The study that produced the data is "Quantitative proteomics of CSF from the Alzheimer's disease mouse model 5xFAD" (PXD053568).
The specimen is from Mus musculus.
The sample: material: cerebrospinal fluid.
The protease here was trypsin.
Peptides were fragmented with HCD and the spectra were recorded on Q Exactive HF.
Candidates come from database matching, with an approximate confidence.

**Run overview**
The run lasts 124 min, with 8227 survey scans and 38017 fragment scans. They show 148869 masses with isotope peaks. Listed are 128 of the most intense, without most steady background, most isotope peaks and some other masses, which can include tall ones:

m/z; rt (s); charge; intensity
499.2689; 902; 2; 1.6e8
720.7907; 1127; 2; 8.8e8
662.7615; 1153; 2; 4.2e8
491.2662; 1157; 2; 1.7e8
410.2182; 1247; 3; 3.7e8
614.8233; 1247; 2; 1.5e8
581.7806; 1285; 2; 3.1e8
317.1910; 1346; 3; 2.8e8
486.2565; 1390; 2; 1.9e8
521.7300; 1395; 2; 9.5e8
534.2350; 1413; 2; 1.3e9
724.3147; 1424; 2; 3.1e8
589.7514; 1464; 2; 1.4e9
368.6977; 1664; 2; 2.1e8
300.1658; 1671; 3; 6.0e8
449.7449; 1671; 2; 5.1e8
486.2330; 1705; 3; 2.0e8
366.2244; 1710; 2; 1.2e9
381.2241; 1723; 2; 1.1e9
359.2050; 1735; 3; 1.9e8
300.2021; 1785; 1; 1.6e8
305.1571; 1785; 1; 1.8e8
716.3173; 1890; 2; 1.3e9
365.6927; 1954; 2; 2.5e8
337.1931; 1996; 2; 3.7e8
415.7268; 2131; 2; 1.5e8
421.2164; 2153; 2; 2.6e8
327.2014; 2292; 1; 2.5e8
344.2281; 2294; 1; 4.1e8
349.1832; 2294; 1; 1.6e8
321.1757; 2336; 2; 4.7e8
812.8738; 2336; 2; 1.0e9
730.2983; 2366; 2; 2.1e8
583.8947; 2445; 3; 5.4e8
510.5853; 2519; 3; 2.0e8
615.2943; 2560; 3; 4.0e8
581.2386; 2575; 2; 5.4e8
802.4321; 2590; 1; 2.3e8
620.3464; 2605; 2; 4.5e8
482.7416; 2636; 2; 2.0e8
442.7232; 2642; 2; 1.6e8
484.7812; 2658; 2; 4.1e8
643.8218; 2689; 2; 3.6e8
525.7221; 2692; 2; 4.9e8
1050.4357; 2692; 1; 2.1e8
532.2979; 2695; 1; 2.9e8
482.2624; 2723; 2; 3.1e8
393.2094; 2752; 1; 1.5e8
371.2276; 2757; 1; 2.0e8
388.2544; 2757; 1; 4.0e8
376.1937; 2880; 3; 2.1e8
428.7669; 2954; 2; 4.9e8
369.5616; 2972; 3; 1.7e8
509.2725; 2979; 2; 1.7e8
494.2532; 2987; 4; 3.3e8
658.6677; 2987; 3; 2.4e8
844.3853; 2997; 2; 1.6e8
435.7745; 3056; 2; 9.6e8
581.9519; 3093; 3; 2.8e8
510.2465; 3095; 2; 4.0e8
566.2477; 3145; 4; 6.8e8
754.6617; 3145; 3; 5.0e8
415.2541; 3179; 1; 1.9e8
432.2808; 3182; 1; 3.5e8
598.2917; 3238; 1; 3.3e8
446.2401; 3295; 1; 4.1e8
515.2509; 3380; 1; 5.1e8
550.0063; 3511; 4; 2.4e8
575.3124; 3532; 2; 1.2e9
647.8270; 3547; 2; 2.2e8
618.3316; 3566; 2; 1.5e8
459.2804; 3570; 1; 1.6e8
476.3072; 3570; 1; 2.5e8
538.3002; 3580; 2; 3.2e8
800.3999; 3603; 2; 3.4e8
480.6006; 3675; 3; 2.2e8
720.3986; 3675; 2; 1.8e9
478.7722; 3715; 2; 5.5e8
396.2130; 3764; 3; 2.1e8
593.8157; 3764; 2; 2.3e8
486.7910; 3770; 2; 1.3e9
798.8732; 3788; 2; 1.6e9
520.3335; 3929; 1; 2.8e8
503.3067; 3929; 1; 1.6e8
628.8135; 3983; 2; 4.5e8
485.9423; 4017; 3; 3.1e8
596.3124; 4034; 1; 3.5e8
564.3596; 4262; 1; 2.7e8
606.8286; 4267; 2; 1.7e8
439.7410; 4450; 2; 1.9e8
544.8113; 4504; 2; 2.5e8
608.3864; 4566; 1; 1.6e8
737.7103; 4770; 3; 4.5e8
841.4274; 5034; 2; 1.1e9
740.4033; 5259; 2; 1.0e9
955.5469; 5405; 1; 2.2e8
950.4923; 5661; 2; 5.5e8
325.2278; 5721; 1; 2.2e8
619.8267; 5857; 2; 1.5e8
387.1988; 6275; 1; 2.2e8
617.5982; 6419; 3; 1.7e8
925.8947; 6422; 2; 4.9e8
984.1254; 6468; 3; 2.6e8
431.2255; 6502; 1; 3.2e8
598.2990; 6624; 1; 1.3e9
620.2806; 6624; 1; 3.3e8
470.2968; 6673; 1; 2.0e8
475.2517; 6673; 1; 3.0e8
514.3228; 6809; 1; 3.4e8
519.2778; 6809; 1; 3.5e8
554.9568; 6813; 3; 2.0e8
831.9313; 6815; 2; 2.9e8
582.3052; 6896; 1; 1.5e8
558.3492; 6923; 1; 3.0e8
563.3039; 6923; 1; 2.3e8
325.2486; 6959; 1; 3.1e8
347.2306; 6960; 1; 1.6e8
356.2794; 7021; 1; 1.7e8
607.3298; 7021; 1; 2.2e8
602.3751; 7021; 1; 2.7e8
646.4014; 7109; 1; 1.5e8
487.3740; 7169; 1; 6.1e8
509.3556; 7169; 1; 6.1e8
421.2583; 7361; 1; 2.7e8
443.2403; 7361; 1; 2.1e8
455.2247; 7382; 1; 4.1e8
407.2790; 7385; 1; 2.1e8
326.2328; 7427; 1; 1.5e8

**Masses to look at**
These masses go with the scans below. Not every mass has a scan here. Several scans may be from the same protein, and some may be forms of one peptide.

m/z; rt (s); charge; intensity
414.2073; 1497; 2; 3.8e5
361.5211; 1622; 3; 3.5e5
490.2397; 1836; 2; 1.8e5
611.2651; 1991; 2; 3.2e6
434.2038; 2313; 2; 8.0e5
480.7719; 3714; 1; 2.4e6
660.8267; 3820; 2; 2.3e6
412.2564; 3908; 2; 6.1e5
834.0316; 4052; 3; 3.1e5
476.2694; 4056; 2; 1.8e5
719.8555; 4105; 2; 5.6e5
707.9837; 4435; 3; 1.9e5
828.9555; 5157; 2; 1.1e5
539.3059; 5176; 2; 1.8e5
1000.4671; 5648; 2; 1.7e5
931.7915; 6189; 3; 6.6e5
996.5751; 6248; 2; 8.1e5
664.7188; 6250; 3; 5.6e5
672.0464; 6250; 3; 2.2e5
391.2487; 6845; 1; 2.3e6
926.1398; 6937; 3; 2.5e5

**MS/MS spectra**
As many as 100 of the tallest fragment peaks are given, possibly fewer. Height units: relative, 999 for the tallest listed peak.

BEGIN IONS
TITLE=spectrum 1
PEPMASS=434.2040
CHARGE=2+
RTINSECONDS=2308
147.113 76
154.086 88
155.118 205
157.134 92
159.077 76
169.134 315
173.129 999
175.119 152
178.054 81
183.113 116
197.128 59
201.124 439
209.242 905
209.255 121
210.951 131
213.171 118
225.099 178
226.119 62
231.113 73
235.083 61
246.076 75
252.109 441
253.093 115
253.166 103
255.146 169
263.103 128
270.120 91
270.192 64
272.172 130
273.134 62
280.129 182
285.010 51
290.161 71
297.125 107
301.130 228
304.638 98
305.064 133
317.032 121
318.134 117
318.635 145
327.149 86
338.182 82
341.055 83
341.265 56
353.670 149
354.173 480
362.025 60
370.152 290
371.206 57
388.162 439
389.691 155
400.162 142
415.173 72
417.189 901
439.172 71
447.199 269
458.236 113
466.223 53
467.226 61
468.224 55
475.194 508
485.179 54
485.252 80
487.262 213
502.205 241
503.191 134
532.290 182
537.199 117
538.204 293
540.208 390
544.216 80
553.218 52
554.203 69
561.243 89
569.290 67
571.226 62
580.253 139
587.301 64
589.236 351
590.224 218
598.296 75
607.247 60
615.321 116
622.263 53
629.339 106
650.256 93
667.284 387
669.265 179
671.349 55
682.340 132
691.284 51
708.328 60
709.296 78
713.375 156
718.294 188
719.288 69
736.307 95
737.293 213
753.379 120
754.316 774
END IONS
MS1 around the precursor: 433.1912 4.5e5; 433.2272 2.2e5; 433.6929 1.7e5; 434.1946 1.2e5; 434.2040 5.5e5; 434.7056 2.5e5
Annotation: 280.129 = y2 +NF | 417.189 = y3 +H | 580.253 = y4 +Y | 667.284 = y5 +S | 754.316 = y6 +S | 201.124 = b2 +LS | 263.103 = y2-NH3 | 400.162 = y3-NH3 | 650.256 = y5-NH3 | 736.307 = y6-H2O | 737.293 = y6-NH3 | 183.113 = b2-H2O | 173.129 = a2 | 370.152 = internal SYH-H2O | 388.162 = internal SYH | 415.173 = internal YHN | 475.194 = internal SSYH | 502.205 = internal SYHN
ID: LSSYHNF 0.99
Source protein: Reelin (Reln, Q60841)

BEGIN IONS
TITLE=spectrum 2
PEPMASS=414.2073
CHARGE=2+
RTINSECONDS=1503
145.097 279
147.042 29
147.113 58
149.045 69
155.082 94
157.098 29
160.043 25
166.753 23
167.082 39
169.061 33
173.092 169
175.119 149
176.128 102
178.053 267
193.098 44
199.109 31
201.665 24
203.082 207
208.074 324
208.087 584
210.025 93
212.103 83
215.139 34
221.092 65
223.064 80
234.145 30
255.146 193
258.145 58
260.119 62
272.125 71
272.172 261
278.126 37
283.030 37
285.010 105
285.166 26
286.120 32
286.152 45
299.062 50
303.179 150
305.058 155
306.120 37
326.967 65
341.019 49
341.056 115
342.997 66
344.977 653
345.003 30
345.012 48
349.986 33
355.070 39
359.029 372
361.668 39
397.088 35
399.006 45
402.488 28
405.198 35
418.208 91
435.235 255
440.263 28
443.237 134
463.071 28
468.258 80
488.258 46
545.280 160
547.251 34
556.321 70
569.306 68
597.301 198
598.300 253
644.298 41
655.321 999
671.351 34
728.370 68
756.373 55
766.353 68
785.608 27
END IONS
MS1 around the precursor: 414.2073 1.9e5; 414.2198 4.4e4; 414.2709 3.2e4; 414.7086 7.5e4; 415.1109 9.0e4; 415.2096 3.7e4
Annotation: 175.119 = y1 +R | 272.172 = y2 +P | 435.235 = y3 +Y | 598.300 = y4 +Y | 655.321 = y5 +G | 756.373 = y6 +T | 173.092 = b2 +AT | 255.146 = y2-NH3 | 418.208 = y3-NH3 | 155.082 = b2-H2O | 212.103 = b3-H2O | 145.097 = a2 | 405.198 = precursor-H2O 2+
ID: ATGYYPR 0.99
Source protein: Reelin (Reln, Q60841)

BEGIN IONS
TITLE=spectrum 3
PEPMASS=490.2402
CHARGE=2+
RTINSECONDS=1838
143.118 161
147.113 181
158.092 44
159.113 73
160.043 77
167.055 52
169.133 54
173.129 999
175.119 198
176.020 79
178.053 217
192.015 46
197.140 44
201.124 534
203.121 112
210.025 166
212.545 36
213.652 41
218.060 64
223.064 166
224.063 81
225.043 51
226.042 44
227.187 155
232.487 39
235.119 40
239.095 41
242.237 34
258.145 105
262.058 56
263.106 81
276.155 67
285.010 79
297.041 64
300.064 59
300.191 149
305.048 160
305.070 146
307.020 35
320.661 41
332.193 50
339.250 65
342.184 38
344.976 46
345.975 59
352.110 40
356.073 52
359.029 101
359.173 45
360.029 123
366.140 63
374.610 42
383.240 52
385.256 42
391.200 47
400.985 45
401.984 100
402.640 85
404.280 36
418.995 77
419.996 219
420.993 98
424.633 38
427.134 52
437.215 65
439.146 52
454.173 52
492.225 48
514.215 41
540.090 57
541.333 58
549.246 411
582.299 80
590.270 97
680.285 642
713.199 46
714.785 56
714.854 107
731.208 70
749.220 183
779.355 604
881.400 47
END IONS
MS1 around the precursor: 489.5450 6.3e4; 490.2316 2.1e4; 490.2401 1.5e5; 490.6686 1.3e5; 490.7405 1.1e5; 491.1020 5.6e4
Annotation: 147.113 = y1 +K | 332.193 = y3 +GQ | 492.225 = y4 +C[Carbamidomethyl] | 549.246 = y5 +G | 680.285 = y6 +M | 779.355 = y7 +V | 201.124 = b2 +SL | 300.191 = b3 +V | 258.145 = y2-NH3 | 173.129 = a2 | 218.060 = internal GC[Carbamidomethyl]
ID: SLVMGC[Carbamidomethyl]GQK 0.99
Source protein: Reelin (Reln, Q60841)

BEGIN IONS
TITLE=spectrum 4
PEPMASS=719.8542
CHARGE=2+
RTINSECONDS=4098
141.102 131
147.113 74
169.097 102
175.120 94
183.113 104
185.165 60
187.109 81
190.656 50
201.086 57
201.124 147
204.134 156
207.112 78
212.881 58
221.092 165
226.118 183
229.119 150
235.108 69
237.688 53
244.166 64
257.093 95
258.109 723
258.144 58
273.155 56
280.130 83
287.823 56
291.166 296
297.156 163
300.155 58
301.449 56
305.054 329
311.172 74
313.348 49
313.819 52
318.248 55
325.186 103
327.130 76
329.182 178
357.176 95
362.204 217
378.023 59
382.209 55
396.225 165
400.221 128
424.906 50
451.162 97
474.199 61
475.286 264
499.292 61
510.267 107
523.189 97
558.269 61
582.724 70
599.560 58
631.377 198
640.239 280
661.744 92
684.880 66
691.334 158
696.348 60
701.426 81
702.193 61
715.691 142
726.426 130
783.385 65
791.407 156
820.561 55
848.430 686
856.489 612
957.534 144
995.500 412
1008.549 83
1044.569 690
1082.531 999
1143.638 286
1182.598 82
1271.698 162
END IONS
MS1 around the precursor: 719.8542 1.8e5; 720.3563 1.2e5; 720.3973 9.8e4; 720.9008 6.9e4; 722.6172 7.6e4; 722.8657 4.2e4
Annotation: 147.113 = y1 +K | 204.134 = y2 +G | 291.166 = y3 +S | 362.204 = y4 +A | 475.286 = y5 +L | 631.377 = y7 +GV | 791.407 = y8 +C[Carbamidomethyl] | 848.430 = y9 +G | 995.500 = y10 +F | 1082.531 = y11 +S | 258.109 = b3 +GAE | 357.176 = b4 +V | 187.109 = y2-NH3 | 273.155 = y3-H2O | 329.182 = a4 | 300.155 = internal AEV
ID: GAEVSFGC[Carbamidomethyl]GVLASGK 0.99
Source protein: Reelin (Reln, Q60841)
Probably co-isolated: APQVSTPTLVEAAR/2 at m/z 720.40, with 169.097 = b2 | 175.120 = y1 | 297.156 = b3 | 396.225 = b4 | 856.489 = y8 | 957.534 = y9 | 1044.569 = y10 | 1143.638 = y11 | 1271.698 = y12

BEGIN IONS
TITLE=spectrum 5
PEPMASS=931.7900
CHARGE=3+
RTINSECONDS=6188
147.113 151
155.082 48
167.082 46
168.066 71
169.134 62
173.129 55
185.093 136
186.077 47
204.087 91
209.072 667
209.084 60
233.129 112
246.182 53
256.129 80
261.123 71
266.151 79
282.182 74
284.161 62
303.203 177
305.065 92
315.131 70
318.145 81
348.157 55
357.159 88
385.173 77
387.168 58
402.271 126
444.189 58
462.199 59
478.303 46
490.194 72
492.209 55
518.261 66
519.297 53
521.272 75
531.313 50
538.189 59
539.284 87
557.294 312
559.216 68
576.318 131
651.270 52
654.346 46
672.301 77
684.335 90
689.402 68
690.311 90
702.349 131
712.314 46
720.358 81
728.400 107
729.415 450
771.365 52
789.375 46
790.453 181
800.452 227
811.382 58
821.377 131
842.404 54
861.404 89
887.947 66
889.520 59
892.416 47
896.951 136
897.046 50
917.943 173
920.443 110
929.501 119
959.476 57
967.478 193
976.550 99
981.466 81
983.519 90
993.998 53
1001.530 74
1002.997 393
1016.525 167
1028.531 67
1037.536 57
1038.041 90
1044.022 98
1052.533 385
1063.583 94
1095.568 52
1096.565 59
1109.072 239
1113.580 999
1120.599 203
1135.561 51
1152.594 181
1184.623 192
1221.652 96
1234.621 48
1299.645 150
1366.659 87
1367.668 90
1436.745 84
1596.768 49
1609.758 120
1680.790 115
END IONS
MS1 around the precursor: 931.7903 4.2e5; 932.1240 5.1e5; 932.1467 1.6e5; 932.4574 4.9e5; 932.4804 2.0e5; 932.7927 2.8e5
Annotation: nothing assigned
ID: not identified

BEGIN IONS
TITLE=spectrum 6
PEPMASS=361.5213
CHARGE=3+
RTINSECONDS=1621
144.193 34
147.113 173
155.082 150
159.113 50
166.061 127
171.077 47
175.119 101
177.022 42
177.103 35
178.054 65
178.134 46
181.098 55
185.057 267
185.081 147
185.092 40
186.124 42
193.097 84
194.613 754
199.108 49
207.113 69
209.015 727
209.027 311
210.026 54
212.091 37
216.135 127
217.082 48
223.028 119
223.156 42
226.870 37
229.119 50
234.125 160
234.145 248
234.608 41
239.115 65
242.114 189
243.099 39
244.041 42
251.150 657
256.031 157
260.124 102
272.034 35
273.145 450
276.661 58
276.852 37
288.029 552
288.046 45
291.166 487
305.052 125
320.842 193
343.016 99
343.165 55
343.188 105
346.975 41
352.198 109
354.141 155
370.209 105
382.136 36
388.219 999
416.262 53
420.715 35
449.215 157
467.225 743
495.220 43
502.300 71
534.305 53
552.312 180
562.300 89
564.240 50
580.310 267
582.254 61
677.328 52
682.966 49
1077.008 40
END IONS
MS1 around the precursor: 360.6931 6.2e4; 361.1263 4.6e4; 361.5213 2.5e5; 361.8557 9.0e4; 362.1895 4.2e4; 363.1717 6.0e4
Annotation: 147.113 = y1 +K | 234.145 = y2 +S | 291.166 = y3 +G | 388.219 = y4 +P | 194.613 = y4 2+ | 251.150 = b2 +LH | 352.198 = b3 +T | 467.225 = b4 +D | 580.310 = b5 +L | 216.135 = y2-H2O | 370.209 = y4-H2O | 449.215 = b4-H2O | 562.300 = b5-H2O | 677.328 = b6-H2O | 223.156 = a2 | 552.312 = a5 | 155.082 = internal PG | 217.082 = internal TD | 229.119 = internal DL | 239.115 = internal HT | 242.114 = internal PGS | 354.141 = internal HTD
ID: LHTDLDPGSK 0.99
Source protein: Cadherin-8 (Cdh8, P97291)

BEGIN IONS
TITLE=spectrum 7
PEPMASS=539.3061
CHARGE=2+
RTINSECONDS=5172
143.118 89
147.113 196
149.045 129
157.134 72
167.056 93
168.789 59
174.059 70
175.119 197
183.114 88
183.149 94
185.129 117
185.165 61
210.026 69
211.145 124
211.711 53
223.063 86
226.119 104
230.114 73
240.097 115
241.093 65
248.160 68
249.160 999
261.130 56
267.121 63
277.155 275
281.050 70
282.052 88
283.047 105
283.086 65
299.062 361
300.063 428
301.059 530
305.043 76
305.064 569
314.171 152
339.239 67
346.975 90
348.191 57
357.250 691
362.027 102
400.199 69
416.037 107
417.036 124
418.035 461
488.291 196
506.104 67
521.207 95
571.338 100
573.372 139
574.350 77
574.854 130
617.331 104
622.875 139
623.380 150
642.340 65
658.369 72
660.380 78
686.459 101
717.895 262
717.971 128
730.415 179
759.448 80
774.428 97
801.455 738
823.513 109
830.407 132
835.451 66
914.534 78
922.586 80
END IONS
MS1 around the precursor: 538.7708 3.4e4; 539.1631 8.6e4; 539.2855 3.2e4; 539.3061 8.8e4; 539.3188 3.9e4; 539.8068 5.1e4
Annotation: 147.113 = y1 +K | 357.250 = y3 +PL | 488.291 = y4 +M | 617.331 = y5 +E | 730.415 = y6 +L | 801.455 = y7 +A | 914.534 = y8 +I | 277.155 = b2 +YI | 348.191 = b3 +A | 339.239 = y3-H2O | 249.160 = a2 | 314.171 = internal ALE
ID: YIALEMPLK 0.99
Source protein: Reelin (Reln, Q60841)

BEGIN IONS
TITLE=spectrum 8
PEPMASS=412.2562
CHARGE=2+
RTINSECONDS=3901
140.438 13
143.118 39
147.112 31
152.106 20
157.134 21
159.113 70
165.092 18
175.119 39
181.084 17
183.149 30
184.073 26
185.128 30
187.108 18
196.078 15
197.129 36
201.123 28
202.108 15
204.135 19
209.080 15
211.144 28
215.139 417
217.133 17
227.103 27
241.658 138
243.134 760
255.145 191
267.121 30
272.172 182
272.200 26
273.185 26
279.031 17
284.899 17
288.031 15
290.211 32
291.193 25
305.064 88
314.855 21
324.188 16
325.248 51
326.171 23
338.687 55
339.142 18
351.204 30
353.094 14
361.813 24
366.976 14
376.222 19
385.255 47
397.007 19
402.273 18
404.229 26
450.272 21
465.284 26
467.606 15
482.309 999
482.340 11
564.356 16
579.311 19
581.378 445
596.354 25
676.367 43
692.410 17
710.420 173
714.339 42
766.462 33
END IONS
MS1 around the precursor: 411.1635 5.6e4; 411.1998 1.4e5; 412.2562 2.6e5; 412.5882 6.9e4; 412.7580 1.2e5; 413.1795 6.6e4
Annotation: 175.119 = y1 +R | 272.172 = y2 +P | 385.255 = y3 +I | 482.309 = y4 +P | 241.658 = y4 2+ | 581.378 = y5 +V | 291.193 = y5 2+ | 710.420 = y6 +E | 243.134 = b2 +IE | 255.145 = y2-NH3 | 465.284 = y4-NH3 | 564.356 = y5-NH3 | 692.410 = y6-H2O | 215.139 = a2 | 183.149 = internal PI-CO | 197.129 = internal VP | 211.144 = internal PI | 326.171 = internal EVP
ID: IEVPIPR 0.99
Source protein: Contactin-1 (Cntn1, P12960)

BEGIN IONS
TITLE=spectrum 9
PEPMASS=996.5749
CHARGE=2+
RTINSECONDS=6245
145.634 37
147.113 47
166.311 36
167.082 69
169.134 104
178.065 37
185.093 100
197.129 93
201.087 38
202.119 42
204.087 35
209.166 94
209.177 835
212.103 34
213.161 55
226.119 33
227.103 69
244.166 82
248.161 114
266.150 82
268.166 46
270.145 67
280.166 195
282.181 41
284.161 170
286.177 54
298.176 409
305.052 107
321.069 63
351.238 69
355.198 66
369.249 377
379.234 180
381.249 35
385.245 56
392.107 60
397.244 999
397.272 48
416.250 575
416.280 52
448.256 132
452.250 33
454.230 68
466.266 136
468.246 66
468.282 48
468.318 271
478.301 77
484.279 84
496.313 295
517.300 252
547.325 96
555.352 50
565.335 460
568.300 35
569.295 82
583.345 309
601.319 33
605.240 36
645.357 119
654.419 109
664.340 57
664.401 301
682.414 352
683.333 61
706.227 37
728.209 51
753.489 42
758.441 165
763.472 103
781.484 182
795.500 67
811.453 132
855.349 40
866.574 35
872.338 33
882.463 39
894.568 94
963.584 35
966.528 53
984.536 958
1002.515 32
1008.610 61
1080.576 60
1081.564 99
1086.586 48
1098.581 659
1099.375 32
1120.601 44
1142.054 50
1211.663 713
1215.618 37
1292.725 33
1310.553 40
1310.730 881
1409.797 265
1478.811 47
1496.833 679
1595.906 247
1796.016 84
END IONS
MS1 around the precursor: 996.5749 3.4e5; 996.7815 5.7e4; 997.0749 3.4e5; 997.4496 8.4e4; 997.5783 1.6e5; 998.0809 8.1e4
Annotation: 147.113 = y1 +K | 248.161 = y2 +T | 416.250 = y4 +PA | 517.300 = y5 +T | 645.357 = y6 +Q | 758.441 = y7 +L | 984.536 = y9 +PE | 1098.581 = y10 +N | 1211.663 = y11 +I | 1310.730 = y12 +V | 1409.797 = y13 +V | 1496.833 = y14 +S | 1595.906 = y15 +V | 1796.016 = y17 +SL | 197.129 = b2 +VP | 284.161 = b3 +S | 397.244 = b4 +L | 496.313 = b5 +V | 583.345 = b6 +S | 682.414 = b7 +V | 781.484 = b8 +V | 894.568 = b9 +I | 1008.610 = b10 +N | 966.528 = y9-H2O | 1080.576 = y10-H2O | 1292.725 = y12-H2O | 1478.811 = y14-H2O | 266.150 = b3-H2O | 379.234 = b4-H2O | 478.301 = b5-H2O | 565.335 = b6-H2O | 664.401 = b7-H2O | 763.472 = b8-H2O | 169.134 = a2 | 369.249 = a4 | 468.318 = a5 | 555.352 = a6 | 654.419 = a7 | 753.489 = a8 | 866.574 = a9 | 167.082 = internal PS-H2O | 185.093 = internal PS | 212.103 = internal NP | 213.161 = internal LV | 227.103 = internal PE | 268.166 = internal VSV-H2O | 270.145 = internal TPA | 280.166 = internal PSL-H2O | 286.177 = internal VSV | 298.176 = internal PSL | 385.245 = internal VSVV | 454.230 = internal INPE | 468.246 = internal PELQ | 484.279 = internal PSLVS | 569.295 = internal PELQT
ID: VPSLVSVVINPELQTPATK 0.99
Source protein: Reelin (Reln, Q60841)

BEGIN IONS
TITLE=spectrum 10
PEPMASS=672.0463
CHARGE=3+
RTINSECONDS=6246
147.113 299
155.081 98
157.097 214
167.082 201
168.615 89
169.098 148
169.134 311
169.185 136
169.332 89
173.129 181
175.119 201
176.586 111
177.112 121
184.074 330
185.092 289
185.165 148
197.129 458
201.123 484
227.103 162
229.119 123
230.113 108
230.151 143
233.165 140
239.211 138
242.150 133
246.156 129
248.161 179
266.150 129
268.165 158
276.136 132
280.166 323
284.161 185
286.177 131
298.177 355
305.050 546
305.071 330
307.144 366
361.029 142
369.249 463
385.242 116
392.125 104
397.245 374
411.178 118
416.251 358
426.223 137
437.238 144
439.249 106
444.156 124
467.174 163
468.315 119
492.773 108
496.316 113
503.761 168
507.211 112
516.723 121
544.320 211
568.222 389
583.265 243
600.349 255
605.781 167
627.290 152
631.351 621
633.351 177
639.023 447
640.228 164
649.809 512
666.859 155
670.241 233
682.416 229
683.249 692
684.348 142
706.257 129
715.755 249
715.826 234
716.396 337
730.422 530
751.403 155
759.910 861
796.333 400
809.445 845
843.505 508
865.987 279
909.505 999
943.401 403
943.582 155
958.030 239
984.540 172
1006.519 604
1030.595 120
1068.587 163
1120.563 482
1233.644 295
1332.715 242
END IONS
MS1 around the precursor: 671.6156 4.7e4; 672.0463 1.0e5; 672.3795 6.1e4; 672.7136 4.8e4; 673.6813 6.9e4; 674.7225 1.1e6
Compared with scan 9, the neutral mass is about 21.98 Da heavier. The peaks in common include that scan's b2, b3, b4, b5, b7, y1, y2 and y4. Moved by the same mass: scan 9's y9 to 1006.519, y10 to 1120.563, y11 to 1233.644, y12 to 1332.715.
Annotation: 147.113 = y1 +K | 248.161 = y2 +T | 416.251 = y4 +PA | 1006.519 = y9 | 503.761 = y9 2+ | 1120.563 = y10 +N | 1233.644 = y11 +I | 1332.715 = y12 +V | 666.859 = y12 2+ | 716.396 = y13 2+ +V | 759.910 = y14 2+ +S | 809.445 = y15 2+ +V | 865.987 = y16 2+ +L | 909.505 = y17 2+ +S | 958.030 = y18 2+ +P | 639.023 = y18 3+ | 197.129 = b2 +VP | 284.161 = b3 +S | 397.245 = b4 +L | 496.316 = b5 +V | 682.416 = b7 +SV | 230.151 = y2-H2O | 751.403 = y14-NH3 2+ | 266.150 = b3-H2O | 169.134 = a2 | 369.249 = a4 | 468.315 = a5 | 268.165 = internal VSV-H2O | 280.166 = internal PSL-H2O | 286.177 = internal VSV | 298.177 = internal PSL | 385.242 = internal VSVV
ID: VPSLVSVVINPELQTPATK and a sodium ion in place of a proton (+21.982 Da), position not fixed by the fragments 0.90
Source protein: Reelin (Reln, Q60841)

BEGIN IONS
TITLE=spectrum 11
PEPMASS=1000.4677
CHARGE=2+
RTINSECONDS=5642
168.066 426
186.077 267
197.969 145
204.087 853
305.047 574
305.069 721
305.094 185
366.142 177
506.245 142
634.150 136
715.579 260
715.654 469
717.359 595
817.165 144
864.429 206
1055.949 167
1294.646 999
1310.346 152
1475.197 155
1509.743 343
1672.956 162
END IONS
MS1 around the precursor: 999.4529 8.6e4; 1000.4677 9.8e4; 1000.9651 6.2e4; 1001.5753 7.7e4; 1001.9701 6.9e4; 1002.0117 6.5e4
Annotation: 717.359 = y6 | 864.429 = y7 +F | 1294.646 = y11 | 1509.743 = y13 +SQ | 305.094 = b3 +C[Carbamidomethyl]SG
ID: C[Carbamidomethyl]SGSVSQPSVFFPTEGWK 0.90
Source protein: Reelin (Reln, Q60841)

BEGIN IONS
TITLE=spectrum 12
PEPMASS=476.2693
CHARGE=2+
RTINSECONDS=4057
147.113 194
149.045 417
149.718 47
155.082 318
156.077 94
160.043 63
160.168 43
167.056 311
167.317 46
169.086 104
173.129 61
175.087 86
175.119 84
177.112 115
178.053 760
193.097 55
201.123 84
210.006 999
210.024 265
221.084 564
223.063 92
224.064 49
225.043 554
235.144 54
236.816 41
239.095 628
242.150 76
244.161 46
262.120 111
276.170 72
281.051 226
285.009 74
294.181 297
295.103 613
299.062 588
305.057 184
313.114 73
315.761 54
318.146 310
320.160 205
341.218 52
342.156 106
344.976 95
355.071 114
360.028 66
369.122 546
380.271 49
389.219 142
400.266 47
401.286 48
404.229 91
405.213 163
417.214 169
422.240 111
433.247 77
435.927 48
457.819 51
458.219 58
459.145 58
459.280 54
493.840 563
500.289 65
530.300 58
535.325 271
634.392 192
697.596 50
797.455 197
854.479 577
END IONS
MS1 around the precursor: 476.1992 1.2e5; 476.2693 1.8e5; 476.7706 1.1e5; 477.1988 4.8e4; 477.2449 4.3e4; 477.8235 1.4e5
Annotation: 147.113 = y1 +K | 294.181 = y2 +F | 422.240 = y3 +Q | 535.325 = y4 +L | 634.392 = y5 +V | 797.455 = y6 +Y | 854.479 = y7 +G | 155.082 = b2 +PG | 318.146 = b3 +Y | 417.214 = b4 +V | 530.300 = b5 +L | 276.170 = y2-H2O | 404.229 = y3-H2O | 405.213 = y3-NH3 | 389.219 = a4 | 320.160 = internal GYV | 341.218 = internal VLQ | 433.247 = internal GYVL
ID: PGYVLQFK 0.99
Source protein: Reelin (Reln, Q60841)

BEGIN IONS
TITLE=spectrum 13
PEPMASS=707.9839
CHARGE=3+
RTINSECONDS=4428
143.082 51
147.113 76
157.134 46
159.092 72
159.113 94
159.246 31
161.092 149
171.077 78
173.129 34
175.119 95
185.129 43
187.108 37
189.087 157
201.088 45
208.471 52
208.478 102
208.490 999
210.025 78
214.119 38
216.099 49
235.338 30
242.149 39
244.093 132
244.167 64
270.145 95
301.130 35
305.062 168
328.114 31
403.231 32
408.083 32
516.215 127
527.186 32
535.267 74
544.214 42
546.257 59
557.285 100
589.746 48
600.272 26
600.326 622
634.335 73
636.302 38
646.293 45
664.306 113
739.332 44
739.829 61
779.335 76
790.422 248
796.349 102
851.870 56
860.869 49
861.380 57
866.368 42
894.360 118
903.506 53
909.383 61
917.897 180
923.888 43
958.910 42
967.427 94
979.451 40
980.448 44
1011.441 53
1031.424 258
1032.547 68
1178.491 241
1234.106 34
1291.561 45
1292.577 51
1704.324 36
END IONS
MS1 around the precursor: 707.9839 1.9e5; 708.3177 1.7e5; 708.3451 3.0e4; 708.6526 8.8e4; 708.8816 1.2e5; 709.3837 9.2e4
Annotation: 175.119 = y1 +R | 403.231 = y3 +VE | 664.306 = y5 +C[Carbamidomethyl]T | 779.335 = y6 +D | 894.360 = y7 +D | 1031.424 = y8 +H | 516.215 = y8 2+ | 1178.491 = y9 +F | 589.746 = y9 2+ | 1291.561 = y10 +L | 646.293 = y10 2+ | 739.332 = y11 2+ +W | 796.349 = y12 2+ +N | 860.869 = y13 2+ +E | 917.897 = y14 2+ +N | 967.427 = y15 2+ +V | 189.087 = b2 +TS | 851.870 = y13-H2O 2+ | 909.383 = y14-NH3 2+ | 958.910 = y15-NH3 2+ | 171.077 = b2-H2O | 270.145 = b3-H2O | 161.092 = a2 | 544.214 = internal NENW | 159.092 = immonium W | 739.829 = y11 2+ isotope
ID: TSVNENWLFHDDC[Carbamidomethyl]TVER 0.99
Source protein: Reelin (Reln, Q60841)

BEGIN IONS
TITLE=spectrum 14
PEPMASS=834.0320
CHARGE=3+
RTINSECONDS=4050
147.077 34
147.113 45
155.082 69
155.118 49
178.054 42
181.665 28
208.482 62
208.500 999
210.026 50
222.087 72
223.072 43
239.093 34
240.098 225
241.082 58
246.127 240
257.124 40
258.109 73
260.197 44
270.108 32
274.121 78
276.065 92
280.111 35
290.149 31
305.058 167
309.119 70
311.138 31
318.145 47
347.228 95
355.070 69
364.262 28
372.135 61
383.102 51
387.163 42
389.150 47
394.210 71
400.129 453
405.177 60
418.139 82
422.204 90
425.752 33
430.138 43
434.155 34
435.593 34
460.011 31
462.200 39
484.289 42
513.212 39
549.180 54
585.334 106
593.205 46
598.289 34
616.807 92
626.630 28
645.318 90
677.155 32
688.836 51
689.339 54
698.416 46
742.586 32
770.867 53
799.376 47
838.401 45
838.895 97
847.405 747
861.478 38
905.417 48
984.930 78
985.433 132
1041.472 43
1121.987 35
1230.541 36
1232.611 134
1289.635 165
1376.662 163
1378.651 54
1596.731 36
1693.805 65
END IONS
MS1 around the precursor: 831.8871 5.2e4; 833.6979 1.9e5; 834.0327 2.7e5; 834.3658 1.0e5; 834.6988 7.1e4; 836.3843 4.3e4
Annotation: 147.113 = y1 +K | 260.197 = y2 +L | 347.228 = y3 +S | 484.289 = y4 +H | 585.334 = y5 +T | 698.416 = y6 +L | 861.478 = y7 +Y | 1232.611 = y10 +PNC[Carbamidomethyl] | 616.807 = y10 2+ | 1289.635 = y11 +G | 645.318 = y11 2+ | 1376.662 = y12 +S | 688.836 = y12 2+ | 1596.731 = y14 +GY | 1693.805 = y15 +P | 847.405 = y15 2+ | 984.930 = y17 2+ +C[Carbamidomethyl]D | 1041.472 = y18 2+ +I | 258.109 = b2 +EQ | 418.139 = b3 +C[Carbamidomethyl] | 838.401 = y15-H2O 2+ | 838.895 = y15-NH3 2+ | 240.098 = b2-H2O | 241.082 = b2-NH3 | 400.129 = b3-H2O | 513.212 = b4-H2O | 155.082 = internal PG | 246.127 = internal C[Carbamidomethyl]I-CO | 270.108 = internal DPG | 274.121 = internal C[Carbamidomethyl]I | 276.065 = internal C[Carbamidomethyl]D | 318.145 = internal PGY | 372.135 = internal PNC[Carbamidomethyl] | 389.150 = internal IC[Carbamidomethyl]D | 405.177 = internal PGYS | 430.138 = internal C[Carbamidomethyl]DPG | 434.155 = internal C[Carbamidomethyl]IC[Carbamidomethyl] | 462.200 = internal PGYSG | 549.180 = internal C[Carbamidomethyl]IC[Carbamidomethyl]D | 689.339 = y12 2+ isotope | 985.433 = y17 2+ isotope
ID: EQC[Carbamidomethyl]IC[Carbamidomethyl]DPGYSGPNC[Carbamidomethyl]YLTHSLK at M+1 0.99
Source protein: Reelin (Reln, Q60841)

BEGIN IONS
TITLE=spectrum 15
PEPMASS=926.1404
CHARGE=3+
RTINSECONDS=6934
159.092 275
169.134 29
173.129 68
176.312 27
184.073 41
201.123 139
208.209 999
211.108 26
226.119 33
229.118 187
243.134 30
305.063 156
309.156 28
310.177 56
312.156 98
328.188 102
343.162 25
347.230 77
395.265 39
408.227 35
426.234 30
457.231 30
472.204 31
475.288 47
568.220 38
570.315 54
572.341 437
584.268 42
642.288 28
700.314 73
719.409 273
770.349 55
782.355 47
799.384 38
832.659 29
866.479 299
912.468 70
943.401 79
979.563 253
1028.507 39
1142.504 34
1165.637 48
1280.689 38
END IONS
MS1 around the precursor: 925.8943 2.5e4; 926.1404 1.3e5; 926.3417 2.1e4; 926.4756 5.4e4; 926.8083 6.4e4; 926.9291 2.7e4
Annotation: 347.230 = y3 +TVK | 475.288 = y5 +GA | 572.341 = y6 +P | 719.409 = y7 +F | 866.479 = y8 +F | 979.563 = y9 +L | 1165.637 = y10 +W | 229.118 = b2 +EV | 328.188 = b3 +V | 570.315 = b5 +LE | 799.384 = b7 +DN | 912.468 = b8 +L | 211.108 = b2-H2O | 310.177 = b3-H2O | 782.355 = b7-NH3 | 201.123 = a2 | 226.119 = internal PGA | 243.134 = internal LE | 312.156 = internal DPV | 343.162 = internal DNL | 408.227 = internal LFF | 426.234 = internal PGATV | 457.231 = internal VLED | 472.204 = internal LEDN | 584.268 = internal PVDTGN | 159.092 = immonium W
ID: EVVLEDNLDPVDTGNWLFFPGATVK at M+1 0.95
Source protein: Reelin (Reln, Q60841)

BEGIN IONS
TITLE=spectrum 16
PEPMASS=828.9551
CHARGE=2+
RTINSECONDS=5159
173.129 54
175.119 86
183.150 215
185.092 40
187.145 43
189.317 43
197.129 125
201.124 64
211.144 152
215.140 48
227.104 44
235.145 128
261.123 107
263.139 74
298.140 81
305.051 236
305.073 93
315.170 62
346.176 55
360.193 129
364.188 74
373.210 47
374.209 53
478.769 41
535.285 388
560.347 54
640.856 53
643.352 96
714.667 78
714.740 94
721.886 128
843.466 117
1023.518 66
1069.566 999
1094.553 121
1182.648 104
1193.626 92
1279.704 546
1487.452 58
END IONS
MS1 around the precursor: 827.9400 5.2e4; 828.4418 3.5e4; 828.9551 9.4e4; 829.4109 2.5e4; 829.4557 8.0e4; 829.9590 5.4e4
Annotation: 175.119 = y1 +R | 643.352 = y6 | 843.466 = y8 +SL | 1069.566 = y10 +PE | 535.285 = y10 2+ | 1182.648 = y11 +L | 1279.704 = y12 +P | 721.886 = y13 2+ +Y | 215.140 = b2 +IT | 197.129 = b2-H2O | 360.193 = b3-H2O | 187.145 = a2 | 173.129 = internal SL-CO | 183.150 = internal PL-CO | 201.124 = internal SL | 211.144 = internal PL | 227.104 = internal PE | 261.123 = internal YP | 374.209 = internal YPL
ID: ITYPLPESLTGNPVR 0.99
Source protein: Reelin (Reln, Q60841)

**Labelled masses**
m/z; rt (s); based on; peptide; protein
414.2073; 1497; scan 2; ATGYYPR; Reln
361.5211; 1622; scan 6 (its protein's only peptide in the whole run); LHTDLDPGSK; Cdh8 (rests on one peptide)
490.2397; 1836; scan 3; SLVMGC[Carbamidomethyl]GQK; Reln
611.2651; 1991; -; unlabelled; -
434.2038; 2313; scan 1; LSSYHNF; Reln
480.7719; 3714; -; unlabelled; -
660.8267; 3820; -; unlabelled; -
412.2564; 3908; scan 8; IEVPIPR; Cntn1
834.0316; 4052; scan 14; EQC[Carbamidomethyl]IC[Carbamidomethyl]DPGYSGPNC[Carbamidomethyl]YLTHSLK at M+1; Reln
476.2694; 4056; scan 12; PGYVLQFK; Reln
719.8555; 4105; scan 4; GAEVSFGC[Carbamidomethyl]GVLASGK; Reln
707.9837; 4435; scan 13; TSVNENWLFHDDC[Carbamidomethyl]TVER; Reln
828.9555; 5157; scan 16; ITYPLPESLTGNPVR; Reln
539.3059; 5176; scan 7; YIALEMPLK; Reln
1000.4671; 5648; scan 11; C[Carbamidomethyl]SGSVSQPSVFFPTEGWK; Reln
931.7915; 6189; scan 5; unlabelled; -
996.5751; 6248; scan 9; VPSLVSVVINPELQTPATK; Reln
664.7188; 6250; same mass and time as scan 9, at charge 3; VPSLVSVVINPELQTPATK; Reln
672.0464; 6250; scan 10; VPSLVSVVINPELQTPATK with a sodium ion in place of a proton (+21.982 Da); the site is not settled; Reln
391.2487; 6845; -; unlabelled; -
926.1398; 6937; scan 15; EVVLEDNLDPVDTGNWLFFPGATVK at M+1; Reln

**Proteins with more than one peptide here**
- Scans 1, 2, 3, 4, 7, 9, 10, 11, 12, 13, 14, 15 and 16: 12 peptides of Reelin (Reln, Q60841). These scans cover residues 27-33, 358-382, 520-538, 721-727, 732-746, 932-940, 1298-1305, 2276-2284, 2706-2722, 2801-2818, 2820-2834 and 2870-2890 of its 3461 residues.